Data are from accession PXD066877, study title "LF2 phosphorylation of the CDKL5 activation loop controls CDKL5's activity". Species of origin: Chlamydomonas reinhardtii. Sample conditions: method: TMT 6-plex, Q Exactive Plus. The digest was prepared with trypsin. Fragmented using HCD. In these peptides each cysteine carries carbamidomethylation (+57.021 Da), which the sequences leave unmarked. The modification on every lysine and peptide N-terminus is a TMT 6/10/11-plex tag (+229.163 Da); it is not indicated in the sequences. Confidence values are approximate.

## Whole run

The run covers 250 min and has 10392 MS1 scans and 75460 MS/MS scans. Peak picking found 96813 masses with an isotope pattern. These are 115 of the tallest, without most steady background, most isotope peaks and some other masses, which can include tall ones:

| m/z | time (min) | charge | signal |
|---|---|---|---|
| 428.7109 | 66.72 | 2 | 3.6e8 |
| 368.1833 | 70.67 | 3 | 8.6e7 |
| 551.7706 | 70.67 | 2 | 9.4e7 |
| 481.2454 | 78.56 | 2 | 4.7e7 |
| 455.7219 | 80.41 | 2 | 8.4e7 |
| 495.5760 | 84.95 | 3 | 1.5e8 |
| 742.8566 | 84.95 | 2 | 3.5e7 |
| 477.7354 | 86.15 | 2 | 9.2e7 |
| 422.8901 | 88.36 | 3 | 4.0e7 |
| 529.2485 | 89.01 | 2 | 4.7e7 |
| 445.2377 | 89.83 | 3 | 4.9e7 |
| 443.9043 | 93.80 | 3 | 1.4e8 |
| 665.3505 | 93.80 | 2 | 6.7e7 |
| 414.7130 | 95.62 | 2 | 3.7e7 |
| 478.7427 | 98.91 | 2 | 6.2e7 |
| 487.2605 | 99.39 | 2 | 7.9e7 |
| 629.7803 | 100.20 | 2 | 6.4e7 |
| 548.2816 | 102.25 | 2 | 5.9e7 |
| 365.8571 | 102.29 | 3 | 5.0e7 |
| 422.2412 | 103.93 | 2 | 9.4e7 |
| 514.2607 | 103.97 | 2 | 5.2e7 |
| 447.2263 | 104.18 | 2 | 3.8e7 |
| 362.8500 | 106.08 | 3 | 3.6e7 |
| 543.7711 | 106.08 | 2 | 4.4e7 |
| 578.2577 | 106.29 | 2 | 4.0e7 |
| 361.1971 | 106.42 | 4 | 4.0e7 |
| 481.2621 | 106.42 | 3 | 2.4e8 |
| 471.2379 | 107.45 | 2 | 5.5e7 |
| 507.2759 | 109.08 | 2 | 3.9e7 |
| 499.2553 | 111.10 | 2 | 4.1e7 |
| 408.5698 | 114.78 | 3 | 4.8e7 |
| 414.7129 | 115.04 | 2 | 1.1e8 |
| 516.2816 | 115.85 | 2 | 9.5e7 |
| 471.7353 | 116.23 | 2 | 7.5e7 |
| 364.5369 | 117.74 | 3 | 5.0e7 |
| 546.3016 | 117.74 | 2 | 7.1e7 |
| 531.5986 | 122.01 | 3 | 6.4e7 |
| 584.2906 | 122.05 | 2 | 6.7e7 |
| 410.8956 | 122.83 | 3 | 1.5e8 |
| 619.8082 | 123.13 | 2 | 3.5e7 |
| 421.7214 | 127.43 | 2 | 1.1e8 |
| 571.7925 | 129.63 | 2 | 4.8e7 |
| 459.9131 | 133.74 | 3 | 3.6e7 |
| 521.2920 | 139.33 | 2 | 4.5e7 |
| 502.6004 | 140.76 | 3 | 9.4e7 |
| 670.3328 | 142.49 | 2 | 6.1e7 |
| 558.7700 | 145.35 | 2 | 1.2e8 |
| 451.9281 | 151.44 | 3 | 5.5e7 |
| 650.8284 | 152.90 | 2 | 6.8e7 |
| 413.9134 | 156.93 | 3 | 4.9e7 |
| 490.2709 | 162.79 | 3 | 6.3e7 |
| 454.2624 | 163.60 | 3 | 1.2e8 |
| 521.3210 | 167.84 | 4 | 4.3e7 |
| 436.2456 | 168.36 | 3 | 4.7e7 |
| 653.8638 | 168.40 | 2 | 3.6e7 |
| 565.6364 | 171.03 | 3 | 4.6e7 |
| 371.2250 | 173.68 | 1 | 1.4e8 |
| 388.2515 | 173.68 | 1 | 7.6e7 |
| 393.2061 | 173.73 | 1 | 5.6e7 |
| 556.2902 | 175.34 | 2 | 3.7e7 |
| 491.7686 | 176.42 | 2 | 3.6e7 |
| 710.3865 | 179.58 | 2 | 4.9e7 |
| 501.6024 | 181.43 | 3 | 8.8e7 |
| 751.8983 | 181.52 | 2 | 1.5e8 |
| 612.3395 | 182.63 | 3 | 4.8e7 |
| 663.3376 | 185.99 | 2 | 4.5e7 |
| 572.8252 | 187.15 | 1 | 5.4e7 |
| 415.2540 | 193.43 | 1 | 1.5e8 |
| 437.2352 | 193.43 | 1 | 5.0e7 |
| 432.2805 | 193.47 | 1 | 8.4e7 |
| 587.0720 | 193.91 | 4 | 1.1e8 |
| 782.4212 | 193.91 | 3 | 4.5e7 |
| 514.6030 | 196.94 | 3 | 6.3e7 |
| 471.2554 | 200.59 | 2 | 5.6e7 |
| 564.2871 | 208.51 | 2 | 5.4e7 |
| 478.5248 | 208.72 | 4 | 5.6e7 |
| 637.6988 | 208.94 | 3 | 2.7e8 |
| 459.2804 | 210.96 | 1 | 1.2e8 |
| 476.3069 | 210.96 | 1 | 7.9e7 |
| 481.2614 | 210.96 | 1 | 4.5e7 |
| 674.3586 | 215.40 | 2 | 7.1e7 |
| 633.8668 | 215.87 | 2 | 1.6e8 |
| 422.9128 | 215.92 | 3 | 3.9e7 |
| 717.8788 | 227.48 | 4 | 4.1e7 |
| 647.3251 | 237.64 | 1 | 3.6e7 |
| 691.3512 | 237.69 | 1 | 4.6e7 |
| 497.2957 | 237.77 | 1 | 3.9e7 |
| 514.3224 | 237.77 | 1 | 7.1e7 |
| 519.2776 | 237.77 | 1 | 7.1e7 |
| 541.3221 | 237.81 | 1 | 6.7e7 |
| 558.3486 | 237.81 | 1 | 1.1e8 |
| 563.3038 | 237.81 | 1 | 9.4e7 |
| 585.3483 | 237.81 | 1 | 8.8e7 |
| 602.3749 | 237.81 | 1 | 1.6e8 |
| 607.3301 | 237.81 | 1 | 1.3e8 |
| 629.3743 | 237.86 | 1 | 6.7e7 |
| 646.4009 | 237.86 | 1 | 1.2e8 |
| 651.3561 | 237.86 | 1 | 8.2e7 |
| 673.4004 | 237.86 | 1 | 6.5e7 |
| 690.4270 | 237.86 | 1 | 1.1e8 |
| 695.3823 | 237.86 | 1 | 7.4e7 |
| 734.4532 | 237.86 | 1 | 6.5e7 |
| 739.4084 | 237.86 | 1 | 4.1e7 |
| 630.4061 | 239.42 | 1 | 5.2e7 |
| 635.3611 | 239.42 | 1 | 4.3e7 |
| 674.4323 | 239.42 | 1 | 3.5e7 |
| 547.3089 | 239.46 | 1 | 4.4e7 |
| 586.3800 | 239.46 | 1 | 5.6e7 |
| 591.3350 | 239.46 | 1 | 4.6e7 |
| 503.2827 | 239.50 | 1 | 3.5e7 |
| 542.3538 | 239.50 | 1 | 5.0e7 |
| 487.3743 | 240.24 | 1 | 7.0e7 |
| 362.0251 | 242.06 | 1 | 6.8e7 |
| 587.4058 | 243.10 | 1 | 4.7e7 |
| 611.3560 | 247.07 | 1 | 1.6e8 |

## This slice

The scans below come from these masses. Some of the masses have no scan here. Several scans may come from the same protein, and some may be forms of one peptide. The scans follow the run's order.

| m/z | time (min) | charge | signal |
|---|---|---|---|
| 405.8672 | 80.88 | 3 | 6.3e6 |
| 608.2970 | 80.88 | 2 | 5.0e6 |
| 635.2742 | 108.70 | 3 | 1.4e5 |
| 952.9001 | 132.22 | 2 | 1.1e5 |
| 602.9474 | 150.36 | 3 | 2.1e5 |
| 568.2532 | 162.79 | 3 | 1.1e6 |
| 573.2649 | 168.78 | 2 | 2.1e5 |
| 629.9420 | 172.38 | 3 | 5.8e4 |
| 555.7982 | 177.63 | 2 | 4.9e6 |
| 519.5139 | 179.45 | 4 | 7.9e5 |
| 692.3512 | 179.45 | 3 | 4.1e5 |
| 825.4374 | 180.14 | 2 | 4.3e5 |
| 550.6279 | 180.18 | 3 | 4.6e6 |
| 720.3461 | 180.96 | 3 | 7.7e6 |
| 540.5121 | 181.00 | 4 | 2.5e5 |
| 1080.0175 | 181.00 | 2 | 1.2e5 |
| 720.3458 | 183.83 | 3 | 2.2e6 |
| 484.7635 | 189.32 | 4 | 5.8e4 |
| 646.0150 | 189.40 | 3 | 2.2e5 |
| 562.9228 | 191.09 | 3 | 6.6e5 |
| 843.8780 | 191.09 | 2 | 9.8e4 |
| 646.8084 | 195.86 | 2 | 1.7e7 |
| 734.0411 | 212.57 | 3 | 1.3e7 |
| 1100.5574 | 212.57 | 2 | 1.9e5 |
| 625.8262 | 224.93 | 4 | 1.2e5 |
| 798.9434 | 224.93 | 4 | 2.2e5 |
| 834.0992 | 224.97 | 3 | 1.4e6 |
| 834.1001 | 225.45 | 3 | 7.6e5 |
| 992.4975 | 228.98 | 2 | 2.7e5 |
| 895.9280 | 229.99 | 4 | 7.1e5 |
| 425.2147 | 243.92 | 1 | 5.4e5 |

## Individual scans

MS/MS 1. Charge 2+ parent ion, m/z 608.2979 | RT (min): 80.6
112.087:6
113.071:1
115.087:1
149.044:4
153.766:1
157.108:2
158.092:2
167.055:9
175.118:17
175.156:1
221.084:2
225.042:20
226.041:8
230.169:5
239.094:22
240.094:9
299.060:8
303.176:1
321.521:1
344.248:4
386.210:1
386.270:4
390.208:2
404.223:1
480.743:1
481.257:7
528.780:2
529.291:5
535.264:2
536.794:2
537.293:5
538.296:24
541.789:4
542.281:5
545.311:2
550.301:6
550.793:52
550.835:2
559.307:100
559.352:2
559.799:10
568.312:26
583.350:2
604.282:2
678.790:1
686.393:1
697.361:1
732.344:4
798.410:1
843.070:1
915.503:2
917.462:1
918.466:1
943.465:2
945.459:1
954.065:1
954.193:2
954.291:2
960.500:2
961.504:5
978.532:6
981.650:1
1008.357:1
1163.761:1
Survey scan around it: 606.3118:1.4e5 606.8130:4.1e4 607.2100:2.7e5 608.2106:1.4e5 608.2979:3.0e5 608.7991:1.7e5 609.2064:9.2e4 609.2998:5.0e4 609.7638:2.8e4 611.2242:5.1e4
Suggested sequence: RQS[Phospho]MTQR
Estimated confidence: probable
Protein: Ion transport domain-containing protein (CHLRE_09g390578v5, A0A2K3DE40)
Fragment matches: p-H3PO4++ = 559.307, y1+ = 175.118, immonium R-NH3 = 112.087, intact tag = 230.169, b1+ = 386.270, y6-H3PO4+ = 732.344, y4+ = 535.264, y5-H3PO4+ = 604.282, y1-H2O+ = 157.108, y1-NH3+ = 158.092, b3-H3PO4+ = 583.350, y3-H2O+ = 386.210, y2+ = 303.176, y3+ = 404.223

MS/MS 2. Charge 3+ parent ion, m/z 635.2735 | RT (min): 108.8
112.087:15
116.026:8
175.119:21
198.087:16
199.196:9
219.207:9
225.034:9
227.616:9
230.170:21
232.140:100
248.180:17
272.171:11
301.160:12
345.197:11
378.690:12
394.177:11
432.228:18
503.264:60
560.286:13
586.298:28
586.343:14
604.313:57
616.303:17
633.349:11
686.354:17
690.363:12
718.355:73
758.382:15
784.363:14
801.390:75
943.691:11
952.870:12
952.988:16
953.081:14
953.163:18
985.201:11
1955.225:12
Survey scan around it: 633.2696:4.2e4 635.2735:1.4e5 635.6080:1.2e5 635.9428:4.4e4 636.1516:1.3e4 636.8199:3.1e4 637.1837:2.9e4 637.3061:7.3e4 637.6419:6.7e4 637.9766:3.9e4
Suggested sequence: DSATNT[Phospho]PDNSVM[Oxidation]NGR
Estimated confidence: uncertain
Lower-ranked matches: DSATNTPDNS[Phospho]VM[Oxidation]NGR, uncertain
The site of the modification is ambiguous.
Protein: Protein kinase domain-containing protein (CHLRE_12g507750v5, A0A2K3D2U5)
Fragment matches (top candidate): y2+ = 232.140, b6-H3PO4+ = 801.390, b5+ = 718.355, b3+ = 503.264, b4+ = 604.313, b4-H2O+ = 586.298, y1+ = 175.119, intact tag = 230.170, b2+ = 432.228, immonium R-NH3 = 112.087, a5+ = 690.363, b1+ = 345.197

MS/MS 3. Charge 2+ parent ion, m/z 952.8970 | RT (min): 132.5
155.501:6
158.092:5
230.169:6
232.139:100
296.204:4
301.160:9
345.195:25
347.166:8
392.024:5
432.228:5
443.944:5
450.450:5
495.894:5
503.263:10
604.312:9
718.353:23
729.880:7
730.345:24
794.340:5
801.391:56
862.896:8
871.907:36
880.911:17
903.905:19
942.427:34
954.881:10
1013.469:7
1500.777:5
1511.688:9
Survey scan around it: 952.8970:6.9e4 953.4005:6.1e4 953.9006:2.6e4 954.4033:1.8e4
Suggested sequence: DSATNT[Phospho]PDNSVM[Oxidation]N[Deamidated]GR
Estimated confidence: favoured
Protein: Protein kinase domain-containing protein (CHLRE_12g507750v5, A0A2K3D2U5), if the peptide is right
Fragment matches: y2+ = 232.139, b6-H3PO4+ = 801.391, y9-CH4SO+ = 942.427, b1+ = 345.195, y7-CH4SO+ = 730.345, b5+ = 718.353, p-H3PO4++ = 903.905, b3+ = 503.263, b4+ = 604.312, y3+ = 347.166, b8-H3PO4+ = 1013.469, intact tag = 230.169, b2+ = 432.228, y7+ = 794.340, y1-NH3+ = 158.092

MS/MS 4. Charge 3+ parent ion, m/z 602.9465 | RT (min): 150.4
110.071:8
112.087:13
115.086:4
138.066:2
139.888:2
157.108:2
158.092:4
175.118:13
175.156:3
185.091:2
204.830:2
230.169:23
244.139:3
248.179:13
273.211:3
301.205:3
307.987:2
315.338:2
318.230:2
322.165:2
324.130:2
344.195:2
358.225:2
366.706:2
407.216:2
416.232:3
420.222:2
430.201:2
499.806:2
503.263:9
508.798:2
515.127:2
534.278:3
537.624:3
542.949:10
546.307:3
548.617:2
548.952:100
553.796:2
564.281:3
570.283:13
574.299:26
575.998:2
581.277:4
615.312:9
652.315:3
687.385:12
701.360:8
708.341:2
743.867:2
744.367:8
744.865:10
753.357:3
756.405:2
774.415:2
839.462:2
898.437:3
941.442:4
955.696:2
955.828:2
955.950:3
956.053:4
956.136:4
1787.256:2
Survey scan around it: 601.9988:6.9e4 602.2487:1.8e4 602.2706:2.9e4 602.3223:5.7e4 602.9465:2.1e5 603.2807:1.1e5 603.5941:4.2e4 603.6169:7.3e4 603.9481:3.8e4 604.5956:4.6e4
Suggested sequence: ADSALSTTAM[Oxidation]RDS[Phospho]R
Estimated confidence: probable
Protein: Ion transport domain-containing protein (CHLRE_01g029400v5, A0A2K3E6L0)
Fragment matches: b4+ = 574.299, intact tag = 230.169, immonium R-NH3 = 112.087, p-H3PO4+++ = 570.283, y1+ = 175.118, b5+ = 687.385, b3+ = 503.263, y1-NH3+ = 158.092, y2-H3PO4+ = 244.139, b2+ = 416.232, a1+ = 273.211, b1+ = 301.205, a4+ = 546.307, b6-H2O+ = 756.405, b6+ = 774.415, y1-H2O+ = 157.108

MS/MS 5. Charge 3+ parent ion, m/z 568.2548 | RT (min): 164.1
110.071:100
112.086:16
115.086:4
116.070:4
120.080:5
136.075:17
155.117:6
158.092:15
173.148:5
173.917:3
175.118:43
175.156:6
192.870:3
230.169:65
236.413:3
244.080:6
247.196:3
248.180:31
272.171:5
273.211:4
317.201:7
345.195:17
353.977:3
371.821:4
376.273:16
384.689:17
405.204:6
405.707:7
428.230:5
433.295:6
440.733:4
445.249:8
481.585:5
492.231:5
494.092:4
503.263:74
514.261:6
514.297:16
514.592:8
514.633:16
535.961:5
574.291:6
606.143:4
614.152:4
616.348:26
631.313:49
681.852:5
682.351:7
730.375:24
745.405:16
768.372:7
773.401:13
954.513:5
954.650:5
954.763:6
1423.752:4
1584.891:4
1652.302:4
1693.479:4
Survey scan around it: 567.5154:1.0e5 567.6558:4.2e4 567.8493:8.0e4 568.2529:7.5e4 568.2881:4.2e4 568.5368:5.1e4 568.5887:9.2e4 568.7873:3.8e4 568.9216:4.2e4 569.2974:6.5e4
Suggested sequence: DM[Oxidation]Y[Phospho]SIHGEQAAR
Estimated confidence: uncertain
Lower-ranked matches: DM[Oxidation]YS[Phospho]IHGEQAAR, uncertain
The site of the modification is ambiguous.
Protein: a variant or close relative of Protein kinase domain-containing protein (CHLRE_12g507750v5, A0A2K3D2U5)
Fragment matches (top candidate): immonium H = 110.071, intact tag = 230.169, y6+ = 631.313, y1+ = 175.118, b1+ = 345.195, immonium Y = 136.075, y7++ = 384.689, immonium R-NH3 = 112.086, y1-NH3+ = 158.092, y4+ = 445.249, a1+ = 317.201, y7+ = 768.372, y5+ = 574.291, b2+ = 492.231, b2-CH4SO+ = 428.230

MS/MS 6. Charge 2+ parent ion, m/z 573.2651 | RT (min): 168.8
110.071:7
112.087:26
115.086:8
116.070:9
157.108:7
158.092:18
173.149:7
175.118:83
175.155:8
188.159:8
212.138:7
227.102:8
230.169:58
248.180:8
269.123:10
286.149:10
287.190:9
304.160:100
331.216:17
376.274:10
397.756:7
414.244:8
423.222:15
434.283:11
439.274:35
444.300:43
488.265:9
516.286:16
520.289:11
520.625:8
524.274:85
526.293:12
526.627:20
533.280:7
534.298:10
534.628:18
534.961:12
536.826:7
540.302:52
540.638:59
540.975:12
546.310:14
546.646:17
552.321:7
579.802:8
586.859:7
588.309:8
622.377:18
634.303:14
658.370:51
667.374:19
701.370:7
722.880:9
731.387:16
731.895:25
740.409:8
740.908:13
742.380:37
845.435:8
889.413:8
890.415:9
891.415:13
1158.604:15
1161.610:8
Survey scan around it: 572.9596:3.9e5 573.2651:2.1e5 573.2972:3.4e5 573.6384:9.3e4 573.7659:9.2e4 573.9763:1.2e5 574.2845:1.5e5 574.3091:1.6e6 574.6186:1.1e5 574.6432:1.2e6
Suggested sequence: GMSEGS[Phospho]LR
Estimated confidence: probable
Protein: Ion transport domain-containing protein (CHLRE_01g029400v5, A0A2K3E6L0)
Fragment matches: p-H3PO4++ = 524.274, y1+ = 175.118, intact tag = 230.169, immonium R-NH3 = 112.087, y1-NH3+ = 158.092, b4+ = 634.303, b1+ = 287.190, y4-H3PO4+ = 414.244, y1-H2O+ = 157.108

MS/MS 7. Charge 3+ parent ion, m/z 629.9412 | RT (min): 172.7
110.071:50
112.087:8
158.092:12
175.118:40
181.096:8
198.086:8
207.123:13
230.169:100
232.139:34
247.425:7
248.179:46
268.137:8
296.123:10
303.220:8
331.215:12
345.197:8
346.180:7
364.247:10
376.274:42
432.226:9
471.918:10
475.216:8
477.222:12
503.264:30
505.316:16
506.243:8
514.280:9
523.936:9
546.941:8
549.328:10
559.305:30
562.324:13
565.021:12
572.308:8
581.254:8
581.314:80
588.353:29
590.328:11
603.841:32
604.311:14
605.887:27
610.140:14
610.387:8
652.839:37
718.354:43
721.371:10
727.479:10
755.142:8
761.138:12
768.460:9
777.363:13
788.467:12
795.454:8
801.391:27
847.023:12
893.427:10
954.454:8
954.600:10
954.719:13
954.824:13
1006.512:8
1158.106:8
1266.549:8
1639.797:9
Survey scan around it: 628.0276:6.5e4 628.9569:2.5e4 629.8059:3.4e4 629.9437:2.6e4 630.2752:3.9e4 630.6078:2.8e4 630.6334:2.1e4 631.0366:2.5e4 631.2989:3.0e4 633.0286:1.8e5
Suggested sequence: DSATNT[Phospho]PDNSVMNGR
Estimated confidence: secure
Protein: Protein kinase domain-containing protein (CHLRE_12g507750v5, A0A2K3D2U5)
Fragment matches: intact tag = 230.169, b5+ = 718.354, y1+ = 175.118, y2+ = 232.139, b3+ = 503.264, b6-H3PO4+ = 801.391, b4+ = 604.311, y7+ = 777.363, y4+ = 477.222, y1-NH3+ = 158.092, b2+ = 432.226, b1+ = 345.197, immonium R-NH3 = 112.087, y3+ = 346.180

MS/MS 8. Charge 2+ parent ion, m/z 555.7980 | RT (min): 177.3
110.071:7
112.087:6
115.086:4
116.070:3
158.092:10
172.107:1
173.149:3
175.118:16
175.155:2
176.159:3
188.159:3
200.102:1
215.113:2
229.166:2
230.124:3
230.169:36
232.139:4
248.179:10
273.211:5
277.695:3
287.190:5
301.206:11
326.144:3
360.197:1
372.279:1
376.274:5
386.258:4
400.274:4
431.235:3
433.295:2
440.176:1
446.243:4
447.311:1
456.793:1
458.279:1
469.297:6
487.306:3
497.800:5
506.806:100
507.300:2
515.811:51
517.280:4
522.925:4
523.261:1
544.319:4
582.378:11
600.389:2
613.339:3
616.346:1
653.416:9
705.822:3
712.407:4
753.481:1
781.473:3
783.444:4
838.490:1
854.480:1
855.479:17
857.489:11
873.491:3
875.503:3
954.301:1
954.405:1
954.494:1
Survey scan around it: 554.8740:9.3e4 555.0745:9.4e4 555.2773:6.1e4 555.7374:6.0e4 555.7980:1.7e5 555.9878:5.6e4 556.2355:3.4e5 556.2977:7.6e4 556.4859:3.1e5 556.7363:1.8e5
Suggested sequence: AVS[Phospho]IAQGR
Estimated confidence: secure
Protein: Uncharacterized protein (CHLRE_12g497200v5, A8JGM3)
Fragment matches: p-H3PO4++ = 506.806, intact tag = 230.169, y1+ = 175.118, b4-H3PO4+ = 582.378, b1+ = 301.206, y1-NH3+ = 158.092, b5-H3PO4+ = 653.416, b3-H3PO4+ = 469.297, immonium R-NH3 = 112.087, a1+ = 273.211, y7-H3PO4+ = 712.407, b2+ = 400.274, y2+ = 232.139, y5+ = 544.319, b6-H3PO4+ = 781.473, y4+ = 431.235, y6-H3PO4+ = 613.339, y2-NH3+ = 215.113, internal AQ = 200.102, y3+ = 360.197, internal AQ-CO = 172.107, a2+ = 372.279, b7-H3PO4+ = 838.490

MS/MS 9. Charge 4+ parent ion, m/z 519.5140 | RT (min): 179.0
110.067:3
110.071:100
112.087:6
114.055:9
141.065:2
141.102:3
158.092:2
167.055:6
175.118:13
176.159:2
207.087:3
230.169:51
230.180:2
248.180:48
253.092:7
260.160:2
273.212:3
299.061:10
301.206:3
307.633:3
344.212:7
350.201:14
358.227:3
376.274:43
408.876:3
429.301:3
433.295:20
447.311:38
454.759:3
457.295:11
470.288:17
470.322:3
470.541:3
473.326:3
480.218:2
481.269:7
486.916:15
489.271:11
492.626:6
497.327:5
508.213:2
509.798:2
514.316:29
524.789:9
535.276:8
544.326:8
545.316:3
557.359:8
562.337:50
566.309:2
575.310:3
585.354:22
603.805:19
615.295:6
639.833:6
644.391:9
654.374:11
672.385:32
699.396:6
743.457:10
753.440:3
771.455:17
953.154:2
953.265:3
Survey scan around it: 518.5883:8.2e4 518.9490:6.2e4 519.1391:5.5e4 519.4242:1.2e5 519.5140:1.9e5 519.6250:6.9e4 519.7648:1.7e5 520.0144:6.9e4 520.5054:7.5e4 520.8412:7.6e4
Suggested sequence: GGLGASVHS[Phospho]ATEHDAK
Estimated confidence: secure
Protein: Protein kinase domain-containing protein (CHLRE_12g507750v5, A0A2K3D2U5)
Fragment matches: immonium H = 110.071, intact tag = 230.169, y3+ = 562.337, y1+ = 376.274, y2+ = 447.311, b6+ = 672.385, b4+ = 514.316, b5+ = 585.354, y9-H3PO4++ = 603.805, b7+ = 771.455, y4++ = 350.201, b6-H2O+ = 654.374, b3+ = 457.295, b9-H3PO4++ = 489.271, a7+ = 743.457, b10-H3PO4++ = 524.789, a6+ = 644.391, a5+ = 557.359, y3-H2O+ = 544.326, y8-H3PO4++ = 535.276, internal HD = 253.092, b2+ = 344.212, y4+ = 699.396, b12-H3PO4++ = 639.833, b11-H2O++ = 615.295, a3+ = 429.301, b8++ = 454.759, b11-H3PO4++ = 575.310, y3-NH3+ = 545.316, b7-H2O+ = 753.440

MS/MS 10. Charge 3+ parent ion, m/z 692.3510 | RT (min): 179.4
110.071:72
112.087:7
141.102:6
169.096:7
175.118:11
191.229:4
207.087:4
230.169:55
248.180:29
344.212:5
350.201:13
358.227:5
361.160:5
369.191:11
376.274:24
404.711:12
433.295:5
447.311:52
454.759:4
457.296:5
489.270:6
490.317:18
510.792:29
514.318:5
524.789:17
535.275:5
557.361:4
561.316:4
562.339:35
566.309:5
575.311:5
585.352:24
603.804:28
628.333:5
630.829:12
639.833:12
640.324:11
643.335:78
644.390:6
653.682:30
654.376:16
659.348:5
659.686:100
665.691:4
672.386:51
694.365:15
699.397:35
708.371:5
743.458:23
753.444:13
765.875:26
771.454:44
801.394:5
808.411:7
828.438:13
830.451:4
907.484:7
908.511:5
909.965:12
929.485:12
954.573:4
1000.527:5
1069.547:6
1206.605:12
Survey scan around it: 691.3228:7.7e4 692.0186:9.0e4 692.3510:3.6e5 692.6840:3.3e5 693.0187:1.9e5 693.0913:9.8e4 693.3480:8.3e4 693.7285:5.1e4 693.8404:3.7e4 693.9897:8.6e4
The same neutral mass as scan 9, in a different charge state and at about the same time. Recurring here: scan 9's b6+, b7+, b8++, y1+, y2+, y3+, y4+ and y4++.
Suggested sequence: GGLGASVHS[Phospho]ATEHDAK
Estimated confidence: secure
Protein: Protein kinase domain-containing protein (CHLRE_12g507750v5, A0A2K3D2U5)
Fragment matches: p-H3PO4+++ = 659.686, immonium H = 110.071, intact tag = 230.169, y2+ = 447.311, b6+ = 672.386, b7+ = 771.454, y3+ = 562.339, y4+ = 699.397, y9-H3PO4++ = 603.804, b14-H3PO4++ = 765.875, y1+ = 376.274, b5+ = 585.352, a7+ = 743.458, b10-H3PO4++ = 524.789, b6-H2O+ = 654.376, y4++ = 350.201, y5+ = 828.438, b7-H2O+ = 753.444, b12-H3PO4++ = 639.833, y6+ = 929.485, y9-H3PO4+ = 1206.605, a6+ = 644.390, b9-H3PO4++ = 489.270, y8-H3PO4+ = 1069.547, b11-H3PO4++ = 575.311, b4+ = 514.318, y7+ = 1000.527, b3+ = 457.296, b15-H3PO4++ = 801.394, b8+ = 908.511, b2+ = 344.212, y8-H3PO4++ = 535.275, b8++ = 454.759, a5+ = 557.361

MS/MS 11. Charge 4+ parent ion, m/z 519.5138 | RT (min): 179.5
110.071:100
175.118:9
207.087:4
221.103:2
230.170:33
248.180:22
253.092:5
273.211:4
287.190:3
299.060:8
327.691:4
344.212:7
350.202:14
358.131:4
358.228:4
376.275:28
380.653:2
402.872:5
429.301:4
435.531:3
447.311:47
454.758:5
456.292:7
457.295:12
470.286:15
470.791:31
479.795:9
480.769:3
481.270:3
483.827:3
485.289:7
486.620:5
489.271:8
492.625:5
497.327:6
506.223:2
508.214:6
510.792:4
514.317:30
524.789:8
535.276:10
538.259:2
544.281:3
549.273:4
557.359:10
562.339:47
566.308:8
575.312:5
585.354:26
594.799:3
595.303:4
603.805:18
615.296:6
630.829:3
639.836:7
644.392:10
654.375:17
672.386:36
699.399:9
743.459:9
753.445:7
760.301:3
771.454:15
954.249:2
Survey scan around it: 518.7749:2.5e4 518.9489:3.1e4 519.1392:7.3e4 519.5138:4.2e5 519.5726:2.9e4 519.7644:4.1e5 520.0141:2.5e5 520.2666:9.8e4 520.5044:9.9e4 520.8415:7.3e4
Same precursor as scan 9. The peaks in common include that scan's b6+, b7+, b8++, y1+, y2+, y3+, y4+ and y4++.
Suggested sequence: GGLGASVHS[Phospho]ATEHDAK
Estimated confidence: secure
Protein: Protein kinase domain-containing protein (CHLRE_12g507750v5, A0A2K3D2U5)
Fragment matches: immonium H = 110.071, y3+ = 562.339, y2+ = 447.311, b6+ = 672.386, intact tag = 230.170, b4+ = 514.317, y1+ = 376.275, b5+ = 585.354, y9-H3PO4++ = 603.805, b6-H2O+ = 654.375, b7+ = 771.454, y4++ = 350.202, b3+ = 457.295, a5+ = 557.359, y8-H3PO4++ = 535.276, a6+ = 644.392, y4+ = 699.399, a7+ = 743.459, b9-H3PO4++ = 489.271, b10-H3PO4++ = 524.789, b12-H3PO4++ = 639.836, b2+ = 344.212, b7-H2O+ = 753.445, b11-H2O++ = 615.296, b8++ = 454.758, internal HD = 253.092, b11-H3PO4++ = 575.312, a3+ = 429.301, y9+++ = 435.531, b1+ = 287.190, b9++ = 538.259

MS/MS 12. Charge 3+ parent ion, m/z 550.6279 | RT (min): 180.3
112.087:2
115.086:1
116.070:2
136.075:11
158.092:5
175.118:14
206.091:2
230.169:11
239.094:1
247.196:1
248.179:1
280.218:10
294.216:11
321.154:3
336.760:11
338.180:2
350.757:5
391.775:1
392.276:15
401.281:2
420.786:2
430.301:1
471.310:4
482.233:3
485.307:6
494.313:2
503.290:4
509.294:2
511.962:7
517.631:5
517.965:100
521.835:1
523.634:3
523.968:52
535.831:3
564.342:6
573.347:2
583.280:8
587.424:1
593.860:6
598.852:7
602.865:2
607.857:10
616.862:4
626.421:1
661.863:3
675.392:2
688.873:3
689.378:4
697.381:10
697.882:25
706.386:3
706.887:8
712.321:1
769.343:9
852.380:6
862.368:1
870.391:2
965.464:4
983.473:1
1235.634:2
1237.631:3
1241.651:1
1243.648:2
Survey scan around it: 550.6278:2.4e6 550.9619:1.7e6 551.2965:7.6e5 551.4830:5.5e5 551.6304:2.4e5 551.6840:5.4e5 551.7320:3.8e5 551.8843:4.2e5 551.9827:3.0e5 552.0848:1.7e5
Suggested sequence: KLT[Phospho]GETGSYR
Estimated confidence: secure
Protein: Protein kinase domain-containing protein (CHLRE_12g507750v5, A0A2K3D2U5)
Fragment matches: p-H3PO4+++ = 517.965, b3-H3PO4++ = 392.276, y1+ = 175.118, b1++ = 294.216, immonium Y = 136.075, intact tag = 230.169, b8-H3PO4++ = 607.857, y7+ = 769.343, y5+ = 583.280, y8-H3PO4+ = 852.380, b7-H3PO4++ = 564.342, b5-H3PO4++ = 485.307, b2++ = 350.757, y1-NH3+ = 158.092, y9-H3PO4+ = 965.464, b6-H3PO4++ = 535.831, y2-NH3+ = 321.154, y4+ = 482.233, immonium R-NH3 = 112.087, b4-H3PO4++ = 420.786, y2+ = 338.180, b1+ = 587.424, y6+ = 712.321

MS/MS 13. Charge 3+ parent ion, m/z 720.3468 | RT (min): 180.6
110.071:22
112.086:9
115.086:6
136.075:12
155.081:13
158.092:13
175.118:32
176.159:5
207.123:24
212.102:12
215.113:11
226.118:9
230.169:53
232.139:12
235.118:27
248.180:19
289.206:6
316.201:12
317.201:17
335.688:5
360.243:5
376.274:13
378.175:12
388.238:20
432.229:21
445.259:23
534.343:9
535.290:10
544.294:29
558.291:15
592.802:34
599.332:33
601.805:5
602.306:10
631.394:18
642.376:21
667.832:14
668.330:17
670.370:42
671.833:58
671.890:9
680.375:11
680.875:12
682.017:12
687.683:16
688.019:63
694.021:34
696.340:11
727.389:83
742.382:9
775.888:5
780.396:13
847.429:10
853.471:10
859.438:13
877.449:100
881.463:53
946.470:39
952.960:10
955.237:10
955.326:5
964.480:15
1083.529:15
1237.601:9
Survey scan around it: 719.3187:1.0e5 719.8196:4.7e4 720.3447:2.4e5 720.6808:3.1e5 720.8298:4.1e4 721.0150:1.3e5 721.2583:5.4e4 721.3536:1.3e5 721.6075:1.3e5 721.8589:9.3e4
Suggested sequence: SAGPGAGPGPHS[Phospho]PGAASVYGR
Estimated confidence: secure
Protein: Uncharacterized protein (CHLRE_12g497200v5, A8JGM3)
Fragment matches: y9+ = 877.449, b7+ = 727.389, intact tag = 230.169, b9+ = 881.463, b6+ = 670.370, y10-H3PO4+ = 946.470, b12-H3PO4++ = 592.802, b5+ = 599.332, y1+ = 175.118, internal PH = 235.118, internal PH-CO = 207.123, b3+ = 445.259, immonium H = 110.071, a6+ = 642.376, b2+ = 388.238, b1+ = 317.201, y14-H3PO4++ isotope = 668.330, p-H3PO4+++ = 687.683, y11-H3PO4+ = 1083.529, b11++ = 558.291, y14-H3PO4++ = 667.832, internal GP = 155.081, y9-H2O+ = 859.438, y1-NH3+ = 158.092, y8+ = 780.396, y2+ = 232.139, y3-NH3+ = 378.175, internal GPG = 212.102, immonium Y = 136.075, y15-H3PO4++ = 696.340, y2-NH3+ = 215.113, a9+ = 853.471, immonium R-NH3 = 112.086, internal AGP = 226.118, y13-H3PO4+ = 1237.601, a1+ = 289.206, a2+ = 360.243

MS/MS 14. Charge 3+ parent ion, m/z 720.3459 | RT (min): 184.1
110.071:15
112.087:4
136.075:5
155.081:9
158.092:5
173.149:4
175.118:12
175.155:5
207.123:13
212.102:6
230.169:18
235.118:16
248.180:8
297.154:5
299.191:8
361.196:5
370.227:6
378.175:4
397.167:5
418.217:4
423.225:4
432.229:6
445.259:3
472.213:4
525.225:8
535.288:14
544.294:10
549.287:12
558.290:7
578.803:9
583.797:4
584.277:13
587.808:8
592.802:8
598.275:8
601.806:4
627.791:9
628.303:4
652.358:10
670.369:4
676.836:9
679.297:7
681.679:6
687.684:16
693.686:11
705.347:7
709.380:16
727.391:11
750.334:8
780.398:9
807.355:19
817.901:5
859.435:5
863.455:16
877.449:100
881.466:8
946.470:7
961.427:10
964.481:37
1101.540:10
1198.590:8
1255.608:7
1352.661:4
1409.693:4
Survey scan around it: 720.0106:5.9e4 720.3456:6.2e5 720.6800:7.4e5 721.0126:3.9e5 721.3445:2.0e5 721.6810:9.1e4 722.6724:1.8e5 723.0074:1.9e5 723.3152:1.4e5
Same precursor as scan 13, but 3 min later. A modification may sit on another residue here, which would move the fragments between the two sites. Shared peaks include that scan's y1+, y8+ and y9+.
Suggested sequence: S[Phospho]AGPGAGPGPHSPGAASVYGR
Estimated confidence: secure
Protein: Uncharacterized protein (CHLRE_12g497200v5, A8JGM3)
Fragment matches: y9+ = 877.449, y10+ = 964.481, b7+ = 807.355, intact tag = 230.169, b9-H3PO4+ = 863.455, p-H3PO4+++ = 687.684, b7-H3PO4+ = 709.380, internal PH = 235.118, immonium H = 110.071, internal PH-CO = 207.123, y1+ = 175.118, b11-H3PO4++ = 549.287, b9+ = 961.427, y11+ = 1101.540, b6-H3PO4+ = 652.358, y8+ = 780.398, internal GP = 155.081, y14++ = 676.836, y12+ = 1198.590, b3+ = 525.225, b11++ = 598.275, b12-H3PO4++ = 592.802, b6+ = 750.334, y13+ = 1255.608, y10-H2O+ = 946.470, y15++ = 705.347, b5+ = 679.297, b2-H3PO4+ = 370.227, internal GPG = 212.102, y1-NH3+ = 158.092, y9-H2O+ = 859.435, immonium Y = 136.075, b1+ = 397.167, y18++ = 817.901, internal PGAA = 297.154, y14+ = 1352.661, immonium R-NH3 = 112.087, y3-NH3+ = 378.175, y15+ = 1409.693, y13++ = 628.303

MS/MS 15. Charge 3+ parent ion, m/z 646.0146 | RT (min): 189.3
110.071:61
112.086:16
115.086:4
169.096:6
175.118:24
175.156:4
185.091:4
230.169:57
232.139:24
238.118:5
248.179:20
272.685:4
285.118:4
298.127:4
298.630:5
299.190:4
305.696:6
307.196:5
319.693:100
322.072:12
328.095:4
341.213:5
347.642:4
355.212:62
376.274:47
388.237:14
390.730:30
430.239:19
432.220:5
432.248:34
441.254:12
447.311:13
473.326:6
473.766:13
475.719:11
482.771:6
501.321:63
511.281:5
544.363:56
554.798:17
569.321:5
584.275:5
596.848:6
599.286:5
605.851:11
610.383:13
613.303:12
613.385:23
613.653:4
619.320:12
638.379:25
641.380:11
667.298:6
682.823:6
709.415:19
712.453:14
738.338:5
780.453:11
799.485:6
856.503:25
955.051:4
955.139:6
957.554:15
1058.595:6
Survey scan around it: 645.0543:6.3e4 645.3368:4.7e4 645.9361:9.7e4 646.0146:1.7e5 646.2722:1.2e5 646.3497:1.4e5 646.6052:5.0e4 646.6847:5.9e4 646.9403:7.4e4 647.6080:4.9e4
Suggested sequence: SALHAATTGSVS[Phospho]PAK
Estimated confidence: secure
Protein: Uncharacterized protein (CHLRE_12g497200v5, A8JGM3)
Fragment matches: b4++ = 319.693, b3+ = 501.321, b5++ = 355.212, immonium H = 110.071, intact tag = 230.169, y3+ = 544.363, y1+ = 376.274, b7-H2O++ = 432.248, b6++ = 390.730, b4+ = 638.379, y7-H3PO4+ = 856.503, y4-H3PO4+ = 613.385, b5+ = 709.415, b10-H2O++ = 554.798, y8-H3PO4+ = 957.554, b2+ = 388.237, y5-H3PO4+ = 712.453, y2+ = 447.311, a4+ = 610.383, b7++ = 441.254, b6+ = 780.453, internal PA = 169.096, y6-H3PO4+ = 799.485, a3+ = 473.326, y9-H3PO4+ = 1058.595, b8-H2O++ = 482.771, y4-H3PO4++ = 307.196, b9-H2O++ = 511.281, y3++ = 272.685

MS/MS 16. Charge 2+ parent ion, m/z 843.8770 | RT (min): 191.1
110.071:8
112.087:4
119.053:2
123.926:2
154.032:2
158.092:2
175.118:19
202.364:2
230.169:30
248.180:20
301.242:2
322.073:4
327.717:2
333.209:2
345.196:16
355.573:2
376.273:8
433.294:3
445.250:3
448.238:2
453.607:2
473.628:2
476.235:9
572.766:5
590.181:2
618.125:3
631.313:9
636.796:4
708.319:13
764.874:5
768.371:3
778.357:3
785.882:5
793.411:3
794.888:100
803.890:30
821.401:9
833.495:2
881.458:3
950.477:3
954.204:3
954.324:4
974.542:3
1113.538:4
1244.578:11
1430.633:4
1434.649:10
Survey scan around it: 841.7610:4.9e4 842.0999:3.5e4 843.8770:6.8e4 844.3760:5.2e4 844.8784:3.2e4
Suggested sequence: DMYS[Phospho]IHGEQAAR
Estimated confidence: secure
Protein: a variant or close relative of Protein kinase domain-containing protein (CHLRE_12g507750v5, A0A2K3D2U5)
Fragment matches: p-H3PO4++ = 794.888, intact tag = 230.169, y1+ = 175.118, b1+ = 345.196, b4-H3PO4+ = 708.319, y11-H3PO4+ = 1244.578, b5-H3PO4+ = 821.401, b2+ = 476.235, y6+ = 631.313, immonium H = 110.071, b8-H3PO4++ = 572.766, immonium R-NH3 = 112.087, b9-H3PO4++ = 636.796, y10-H3PO4+ = 1113.538, y8+ = 881.458, y7+ = 768.371, y9-H3PO4+ = 950.477, y4+ = 445.250, y1-NH3+ = 158.092, a2+ = 448.238

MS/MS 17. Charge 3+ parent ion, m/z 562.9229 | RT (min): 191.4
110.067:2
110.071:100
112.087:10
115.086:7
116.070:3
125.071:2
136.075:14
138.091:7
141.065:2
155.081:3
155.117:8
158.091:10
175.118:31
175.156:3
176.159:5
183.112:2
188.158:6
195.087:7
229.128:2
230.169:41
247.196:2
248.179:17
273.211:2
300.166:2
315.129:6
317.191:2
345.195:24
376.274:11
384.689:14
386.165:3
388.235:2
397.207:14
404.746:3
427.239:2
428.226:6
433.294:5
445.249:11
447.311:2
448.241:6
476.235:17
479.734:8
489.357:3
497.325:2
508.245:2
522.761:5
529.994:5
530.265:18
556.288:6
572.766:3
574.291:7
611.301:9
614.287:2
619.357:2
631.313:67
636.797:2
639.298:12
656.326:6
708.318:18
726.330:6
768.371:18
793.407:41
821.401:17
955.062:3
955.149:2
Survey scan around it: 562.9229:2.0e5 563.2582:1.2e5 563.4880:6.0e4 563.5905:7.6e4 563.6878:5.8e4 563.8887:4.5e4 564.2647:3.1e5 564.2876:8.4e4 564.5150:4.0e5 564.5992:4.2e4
Same neutral mass as scan 16, at another charge and at about the same time. Recurring here: scan 16's b1+, b2+, y1+, y4+, y6+ and y7+.
Suggested sequence: DMYS[Phospho]IHGEQAAR
Estimated confidence: secure
Protein: a variant or close relative of Protein kinase domain-containing protein (CHLRE_12g507750v5, A0A2K3D2U5)
Fragment matches: immonium H = 110.071, y6+ = 631.313, intact tag = 230.169, y1+ = 175.118, b1+ = 345.195, p-H3PO4+++ = 530.265, y7+ = 768.371, b4-H3PO4+ = 708.318, b5-H3PO4+ = 821.401, b2+ = 476.235, y7++ = 384.689, immonium Y = 136.075, b3+ = 639.298, y4+ = 445.249, y1-NH3+ = 158.091, immonium R-NH3 = 112.087, a3+ = 611.301, b6-H3PO4++ = 479.734, y5+ = 574.291, internal HG = 195.087, internal GEQ = 315.129, y4-NH3+ = 428.226, a2+ = 448.241, b8-H3PO4++ = 572.766, internal GEQA = 386.165, y3-NH3+ = 300.166, b7-H3PO4++ = 508.245, b9-H3PO4++ = 636.797, y6-NH3+ = 614.287, y3+ = 317.191, y2-NH3+ = 229.128, y4-H2O+ = 427.239

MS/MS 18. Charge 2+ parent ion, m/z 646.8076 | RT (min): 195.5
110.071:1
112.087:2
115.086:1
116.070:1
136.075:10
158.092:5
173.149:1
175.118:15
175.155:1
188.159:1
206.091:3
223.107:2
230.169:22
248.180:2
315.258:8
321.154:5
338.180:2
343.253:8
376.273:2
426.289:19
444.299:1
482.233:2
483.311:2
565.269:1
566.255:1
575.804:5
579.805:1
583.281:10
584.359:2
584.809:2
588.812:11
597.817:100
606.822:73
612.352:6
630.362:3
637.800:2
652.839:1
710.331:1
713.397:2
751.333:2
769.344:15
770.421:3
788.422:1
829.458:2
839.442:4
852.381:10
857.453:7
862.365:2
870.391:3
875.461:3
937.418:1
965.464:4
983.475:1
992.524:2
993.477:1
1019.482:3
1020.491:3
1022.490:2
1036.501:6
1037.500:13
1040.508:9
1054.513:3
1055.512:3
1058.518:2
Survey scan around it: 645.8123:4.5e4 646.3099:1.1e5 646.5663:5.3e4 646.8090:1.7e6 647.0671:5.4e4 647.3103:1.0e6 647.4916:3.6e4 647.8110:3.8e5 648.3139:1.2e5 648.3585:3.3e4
Against scan 12, the neutral mass is about 357.26 Da lighter. Shared peaks include that scan's y1+, y2+, y4+, y5+ and y7+.
Suggested sequence: LT[Phospho]GETGSYR
Estimated confidence: secure
Protein: Protein kinase domain-containing protein (CHLRE_12g507750v5, A0A2K3D2U5)
Fragment matches: p-H3PO4++ = 597.817, intact tag = 230.169, b2-H3PO4+ = 426.289, y7+ = 769.344, y1+ = 175.118, immonium Y = 136.075, y5+ = 583.281, y8-H3PO4+ = 852.381, a1+ = 315.258, b1+ = 343.253, b7-H3PO4+ = 857.453, b4-H3PO4+ = 612.352, y2-NH3+ = 321.154, y1-NH3+ = 158.092, b6-H3PO4+ = 770.421, y2+ = 338.180, immonium R-NH3 = 112.087, y4+ = 482.233, p-H2O++ = 637.800, y7-H2O+ = 751.333, b5-H3PO4+ = 713.397, b3-H3PO4+ = 483.311, b7-H2O+ = 937.418, y5-H2O+ = 565.269, y5-NH3+ = 566.255, b4+ = 710.331

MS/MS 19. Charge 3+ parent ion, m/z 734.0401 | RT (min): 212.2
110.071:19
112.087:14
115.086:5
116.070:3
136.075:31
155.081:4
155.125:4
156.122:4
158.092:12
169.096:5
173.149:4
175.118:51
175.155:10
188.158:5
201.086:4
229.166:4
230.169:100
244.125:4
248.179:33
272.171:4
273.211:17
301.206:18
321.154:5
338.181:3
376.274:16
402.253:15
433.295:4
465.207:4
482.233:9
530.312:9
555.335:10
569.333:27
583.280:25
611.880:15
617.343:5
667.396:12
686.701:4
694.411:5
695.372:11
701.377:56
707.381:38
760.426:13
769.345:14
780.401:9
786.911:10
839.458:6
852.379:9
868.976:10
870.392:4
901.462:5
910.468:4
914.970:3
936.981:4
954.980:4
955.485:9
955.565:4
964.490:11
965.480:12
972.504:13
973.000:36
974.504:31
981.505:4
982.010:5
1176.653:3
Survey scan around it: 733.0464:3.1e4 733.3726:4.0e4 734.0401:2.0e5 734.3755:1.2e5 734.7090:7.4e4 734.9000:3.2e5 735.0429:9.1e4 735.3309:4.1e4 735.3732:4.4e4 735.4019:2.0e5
Against scan 12, this peptide measures about 550.24 Da heavier. Recurring here: that scan's y1+, y2+, y4+, y5+ and y7+. Moved by the same mass, divided by the ion's charge: that scan's b1++ to 569.333 (b6++ here).
Suggested sequence: ATQSYKLT[Phospho]GETGSYR
Estimated confidence: secure
Protein: Protein kinase domain-containing protein (CHLRE_12g507750v5, A0A2K3D2U5)
Fragment matches: intact tag = 230.169, p-H3PO4+++ = 701.377, y1+ = 175.118, b8-H2O++ = 707.381, immonium Y = 136.075, b6++ = 569.333, y5+ = 583.280, b1+ = 301.206, a1+ = 273.211, b2+ = 402.253, y7+ = 769.345, immonium R-NH3 = 112.087, b10-H3PO4++ = 760.426, b8-H3PO4++ = 667.396, y1-NH3+ = 158.092, y12-H3PO4++ = 786.911, y4+ = 482.233, b5+ = 780.401, y8-H3PO4+ = 852.379, b3+ = 530.312, b12-H3PO4++ = 839.458, b4+ = 617.343, y2-NH3+ = 321.154, y14-H3PO4++ = 901.462, y4-NH3+ = 465.207, y2+ = 338.181

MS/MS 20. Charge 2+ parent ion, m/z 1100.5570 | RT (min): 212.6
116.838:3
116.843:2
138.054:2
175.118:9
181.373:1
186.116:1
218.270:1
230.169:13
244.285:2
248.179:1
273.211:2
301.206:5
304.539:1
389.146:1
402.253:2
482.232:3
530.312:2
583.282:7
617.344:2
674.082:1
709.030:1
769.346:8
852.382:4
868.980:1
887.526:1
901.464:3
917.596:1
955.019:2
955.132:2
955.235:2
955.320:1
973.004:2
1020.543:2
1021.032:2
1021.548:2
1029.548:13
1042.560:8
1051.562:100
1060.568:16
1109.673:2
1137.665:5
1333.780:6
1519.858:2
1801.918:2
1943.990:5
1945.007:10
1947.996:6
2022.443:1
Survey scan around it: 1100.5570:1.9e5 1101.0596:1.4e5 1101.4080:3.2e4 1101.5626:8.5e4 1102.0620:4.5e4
The same neutral mass as scan 19, at another charge and at about the same time. Shared peaks include that scan's b1+, b2+, b3+, b4+, y1+, y4+, y5+ and y7+.
Suggested sequence: ATQSYKLT[Phospho]GETGSYR
Estimated confidence: secure
Protein: Protein kinase domain-containing protein (CHLRE_12g507750v5, A0A2K3D2U5)
Fragment matches: p-H3PO4++ = 1051.562, intact tag = 230.169, y1+ = 175.118, y7+ = 769.346, y5+ = 583.282, b8-H3PO4+ = 1333.780, b6+ = 1137.665, b1+ = 301.206, y8-H3PO4+ = 852.382, y14-H3PO4++ = 901.464, y4+ = 482.232, a1+ = 273.211, b4+ = 617.344, b3+ = 530.312, y14-H3PO4+ = 1801.918, a6+ = 1109.673, b2+ = 402.253, b10-H3PO4+ = 1519.858

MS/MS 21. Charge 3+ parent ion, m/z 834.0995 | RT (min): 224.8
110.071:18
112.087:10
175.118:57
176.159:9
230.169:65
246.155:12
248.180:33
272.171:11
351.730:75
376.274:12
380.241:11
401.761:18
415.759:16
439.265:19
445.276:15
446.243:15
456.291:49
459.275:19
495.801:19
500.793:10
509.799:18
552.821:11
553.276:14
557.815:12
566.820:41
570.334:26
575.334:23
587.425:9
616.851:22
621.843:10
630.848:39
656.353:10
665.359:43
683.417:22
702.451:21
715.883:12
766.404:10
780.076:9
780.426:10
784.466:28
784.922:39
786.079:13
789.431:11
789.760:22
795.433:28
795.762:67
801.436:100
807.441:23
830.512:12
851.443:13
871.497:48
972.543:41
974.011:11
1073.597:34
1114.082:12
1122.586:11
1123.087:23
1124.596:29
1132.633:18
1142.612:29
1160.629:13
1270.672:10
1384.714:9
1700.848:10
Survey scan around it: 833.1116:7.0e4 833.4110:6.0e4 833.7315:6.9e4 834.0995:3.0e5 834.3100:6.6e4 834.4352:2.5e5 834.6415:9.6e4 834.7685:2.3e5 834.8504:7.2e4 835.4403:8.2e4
Suggested sequence: KDGASTNQS[Phospho]TTSTLNPLAR
Estimated confidence: secure
Protein: Ion transport domain-containing protein (CHLRE_09g390578v5, A0A2K3DE40)
Fragment matches: p-H3PO4+++ = 801.436, b2++ = 351.730, intact tag = 230.169, y1+ = 175.118, y4+ = 456.291, y8+ = 871.497, b9-H3PO4++ = 665.359, b7++ = 566.820, y9+ = 972.543, b8++ = 630.848, y10+ = 1073.597, y11-H3PO4+ = 1142.612, y7+ = 784.466, y5+ = 570.334, y6+ = 683.417, b2+ = 702.451, b5++ = 459.275, y4-NH3+ = 439.265, b7+ = 1132.633, b6++ = 509.799, b4++ = 415.759, y2+ = 246.155, b7-H2O++ = 557.815, b4+ = 830.512, b10-H3PO4++ = 715.883, b3++ = 380.241, b15-H3PO4++ = 974.011, y12-H3PO4+ = 1270.672, b6-H2O++ = 500.793, b8-H2O++ = 621.843, immonium R-NH3 = 112.087, y17-H3PO4+ = 1700.848, b11-H3PO4++ = 766.404, b1+ = 587.425, y13-H3PO4+ = 1384.714

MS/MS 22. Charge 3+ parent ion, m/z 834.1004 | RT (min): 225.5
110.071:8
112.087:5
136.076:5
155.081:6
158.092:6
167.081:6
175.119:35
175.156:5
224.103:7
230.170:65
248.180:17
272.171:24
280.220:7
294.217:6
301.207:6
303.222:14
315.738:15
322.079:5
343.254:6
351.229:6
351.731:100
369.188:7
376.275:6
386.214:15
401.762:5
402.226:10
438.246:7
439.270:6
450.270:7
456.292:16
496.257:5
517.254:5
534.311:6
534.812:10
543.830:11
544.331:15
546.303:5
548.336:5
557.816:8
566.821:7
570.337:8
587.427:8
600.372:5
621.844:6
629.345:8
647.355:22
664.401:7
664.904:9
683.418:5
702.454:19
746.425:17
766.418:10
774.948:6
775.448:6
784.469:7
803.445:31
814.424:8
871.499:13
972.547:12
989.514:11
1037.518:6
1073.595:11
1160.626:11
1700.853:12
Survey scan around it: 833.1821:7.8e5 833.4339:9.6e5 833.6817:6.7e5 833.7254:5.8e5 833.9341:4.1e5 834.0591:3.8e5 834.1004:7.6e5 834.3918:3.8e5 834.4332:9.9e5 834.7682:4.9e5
Same precursor as scan 21. A modification may sit on another residue here, which would move the fragments between the two sites. Recurring here: scan 21's y1+, y4+, y5+, y6+, y7+, y8+, y9+ and y10+.
Suggested sequence: KDGAS[Phospho]TNQSTTSTLNPLAR
Estimated confidence: probable
Protein: Ion transport domain-containing protein (CHLRE_09g390578v5, A0A2K3DE40)
Fragment matches: b2++ = 351.731, intact tag = 230.170, y1+ = 175.119, b2+ = 702.454, y4+ = 456.292, y8+ = 871.499, y9+ = 972.547, y17-H3PO4+ = 1700.853, y10+ = 1073.595, y11+ = 1160.626, b7-H3PO4++ = 557.816, y5+ = 570.337, b1+ = 587.427, b5-H3PO4++ = 450.270, y7+ = 784.469, b1++ = 294.217, y1-NH3+ = 158.092, y4-NH3+ = 439.270, b8-H3PO4++ = 621.844, immonium R-NH3 = 112.087, y6+ = 683.418

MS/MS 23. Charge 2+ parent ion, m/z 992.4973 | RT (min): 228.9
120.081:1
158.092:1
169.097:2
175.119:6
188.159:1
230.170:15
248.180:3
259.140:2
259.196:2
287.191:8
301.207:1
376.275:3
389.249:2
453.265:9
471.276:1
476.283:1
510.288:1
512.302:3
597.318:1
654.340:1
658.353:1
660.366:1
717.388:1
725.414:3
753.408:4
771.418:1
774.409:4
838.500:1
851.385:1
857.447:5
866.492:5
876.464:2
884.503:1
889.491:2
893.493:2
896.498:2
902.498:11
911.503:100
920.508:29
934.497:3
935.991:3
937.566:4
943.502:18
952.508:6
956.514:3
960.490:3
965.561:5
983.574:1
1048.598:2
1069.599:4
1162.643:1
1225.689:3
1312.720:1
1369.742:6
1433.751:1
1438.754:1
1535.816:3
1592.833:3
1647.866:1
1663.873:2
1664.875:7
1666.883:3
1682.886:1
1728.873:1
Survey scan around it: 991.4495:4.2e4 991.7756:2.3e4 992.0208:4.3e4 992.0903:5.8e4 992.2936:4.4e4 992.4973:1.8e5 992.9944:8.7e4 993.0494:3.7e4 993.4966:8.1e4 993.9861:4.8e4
Suggested sequence: GPS[Phospho]GSGVLVM[Oxidation]GGPSSLTR
Estimated confidence: favoured
Lower-ranked matches: GPSGS[Phospho]GVLVM[Oxidation]GGPSSLTR, outside chance
The site of the modification is ambiguous.
Protein: Ion transport domain-containing protein (CHLRE_09g390578v5, A0A2K3DE40)
Fragment matches (top candidate): p-H3PO4++ = 943.502, intact tag = 230.170, b3-H3PO4+ = 453.265, b1+ = 287.191, y1+ = 175.119, y15-CH4SO+ = 1369.742, b8-H3PO4+ = 866.492, y9-CH4SO+ = 857.447, b9-H3PO4+ = 965.561, b7-H3PO4+ = 753.408, y8+ = 774.409, y11-CH4SO+ = 1069.599, p-CH4SO++ = 960.490, y10-CH4SO+ = 956.514, y13-CH4SO+ = 1225.689, a1+ = 259.196, y2-NH3+ = 259.140, y3+ = 389.249, y7+ = 717.388, b5-H3PO4+ = 597.318, y4+ = 476.283, b7+ = 851.385, y14-CH4SO+ = 1312.720, b6-H3PO4+ = 654.340, b4-H3PO4+ = 510.288, y15+ = 1433.751, y6+ = 660.366, y1-NH3+ = 158.092

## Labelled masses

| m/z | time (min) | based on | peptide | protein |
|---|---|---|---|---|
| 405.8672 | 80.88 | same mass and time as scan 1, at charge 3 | RQS[Phospho]MTQR | Ion transport domain-containing protein (A0A2K3DE40) |
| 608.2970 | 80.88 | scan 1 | RQS[Phospho]MTQR | Ion transport domain-containing protein (A0A2K3DE40) |
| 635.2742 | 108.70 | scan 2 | DSATNT[Phospho]PDNSVM[Oxidation]NGR (site uncertain) | Protein kinase domain-containing protein (A0A2K3D2U5) |
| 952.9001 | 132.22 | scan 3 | DSATNT[Phospho]PDNSVM[Oxidation]N[Deamidated]GR (uncertain) | Protein kinase domain-containing protein (A0A2K3D2U5), if the peptide is right |
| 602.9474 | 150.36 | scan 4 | ADSALSTTAM[Oxidation]RDS[Phospho]R | Ion transport domain-containing protein (A0A2K3E6L0) |
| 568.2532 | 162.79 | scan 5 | DM[Oxidation]Y[Phospho]SIHGEQAAR (site uncertain) | a variant or close relative of Protein kinase domain-containing protein (A0A2K3D2U5) |
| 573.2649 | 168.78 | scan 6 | GMSEGS[Phospho]LR | Ion transport domain-containing protein (A0A2K3E6L0) |
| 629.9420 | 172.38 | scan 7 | DSATNT[Phospho]PDNSVMNGR | Protein kinase domain-containing protein (A0A2K3D2U5) |
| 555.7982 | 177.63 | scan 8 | AVS[Phospho]IAQGR | Uncharacterized protein (A8JGM3) |
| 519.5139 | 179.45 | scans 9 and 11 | GGLGASVHS[Phospho]ATEHDAK | Protein kinase domain-containing protein (A0A2K3D2U5) |
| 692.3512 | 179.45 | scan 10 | GGLGASVHS[Phospho]ATEHDAK | Protein kinase domain-containing protein (A0A2K3D2U5) |
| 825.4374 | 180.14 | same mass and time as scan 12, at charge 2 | KLT[Phospho]GETGSYR | Protein kinase domain-containing protein (A0A2K3D2U5) |
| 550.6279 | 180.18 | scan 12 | KLT[Phospho]GETGSYR | Protein kinase domain-containing protein (A0A2K3D2U5) |
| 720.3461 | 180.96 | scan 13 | SAGPGAGPGPHS[Phospho]PGAASVYGR | Uncharacterized protein (A8JGM3) |
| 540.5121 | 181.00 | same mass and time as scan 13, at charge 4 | SAGPGAGPGPHS[Phospho]PGAASVYGR | Uncharacterized protein (A8JGM3) |
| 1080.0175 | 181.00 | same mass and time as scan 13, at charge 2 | SAGPGAGPGPHS[Phospho]PGAASVYGR | Uncharacterized protein (A8JGM3) |
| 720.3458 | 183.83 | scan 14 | S[Phospho]AGPGAGPGPHSPGAASVYGR | Uncharacterized protein (A8JGM3) |
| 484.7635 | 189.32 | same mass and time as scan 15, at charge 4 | SALHAATTGSVS[Phospho]PAK | Uncharacterized protein (A8JGM3) |
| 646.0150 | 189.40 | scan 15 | SALHAATTGSVS[Phospho]PAK | Uncharacterized protein (A8JGM3) |
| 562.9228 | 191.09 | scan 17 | DMYS[Phospho]IHGEQAAR | a variant or close relative of Protein kinase domain-containing protein (A0A2K3D2U5) |
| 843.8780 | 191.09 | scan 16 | DMYS[Phospho]IHGEQAAR | a variant or close relative of Protein kinase domain-containing protein (A0A2K3D2U5) |
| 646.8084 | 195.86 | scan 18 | LT[Phospho]GETGSYR | Protein kinase domain-containing protein (A0A2K3D2U5) |
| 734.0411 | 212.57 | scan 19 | ATQSYKLT[Phospho]GETGSYR | Protein kinase domain-containing protein (A0A2K3D2U5) |
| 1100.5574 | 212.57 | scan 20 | ATQSYKLT[Phospho]GETGSYR | Protein kinase domain-containing protein (A0A2K3D2U5) |
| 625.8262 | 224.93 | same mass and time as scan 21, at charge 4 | KDGASTNQS[Phospho]TTSTLNPLAR | Ion transport domain-containing protein (A0A2K3DE40) |
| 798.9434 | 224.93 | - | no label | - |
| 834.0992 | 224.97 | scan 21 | KDGASTNQS[Phospho]TTSTLNPLAR | Ion transport domain-containing protein (A0A2K3DE40) |
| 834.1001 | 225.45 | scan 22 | KDGAS[Phospho]TNQSTTSTLNPLAR | Ion transport domain-containing protein (A0A2K3DE40) |
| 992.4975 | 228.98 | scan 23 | GPS[Phospho]GSGVLVM[Oxidation]GGPSSLTR (site uncertain) | Ion transport domain-containing protein (A0A2K3DE40) |
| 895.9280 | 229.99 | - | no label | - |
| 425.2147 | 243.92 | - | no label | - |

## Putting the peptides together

- Scans 1, 21, 22 and 23: 3 peptides of Ion transport domain-containing protein (CHLRE_09g390578v5, A0A2K3DE40). These scans cover residues 1099-1117, 1201-1207 and 1374-1391 of its 1404 residues.
- Scans 2, 5, 7, 9, 10, 11, 12, 16, 17, 18, 19 and 20: 6 peptides of Protein kinase domain-containing protein (CHLRE_12g507750v5, A0A2K3D2U5) or of its close relatives. Scan 3 may belong here too.
- Scans 4 and 6: 2 peptides of Ion transport domain-containing protein (CHLRE_01g029400v5, A0A2K3E6L0). These scans cover residues 71-84 and 661-668 of its 2800 residues.
- Scans 8, 13, 14 and 15: 3 peptides of Uncharacterized protein (CHLRE_12g497200v5, A8JGM3). These scans cover residues 414-434, 441-448 and 690-704 of its 739 residues.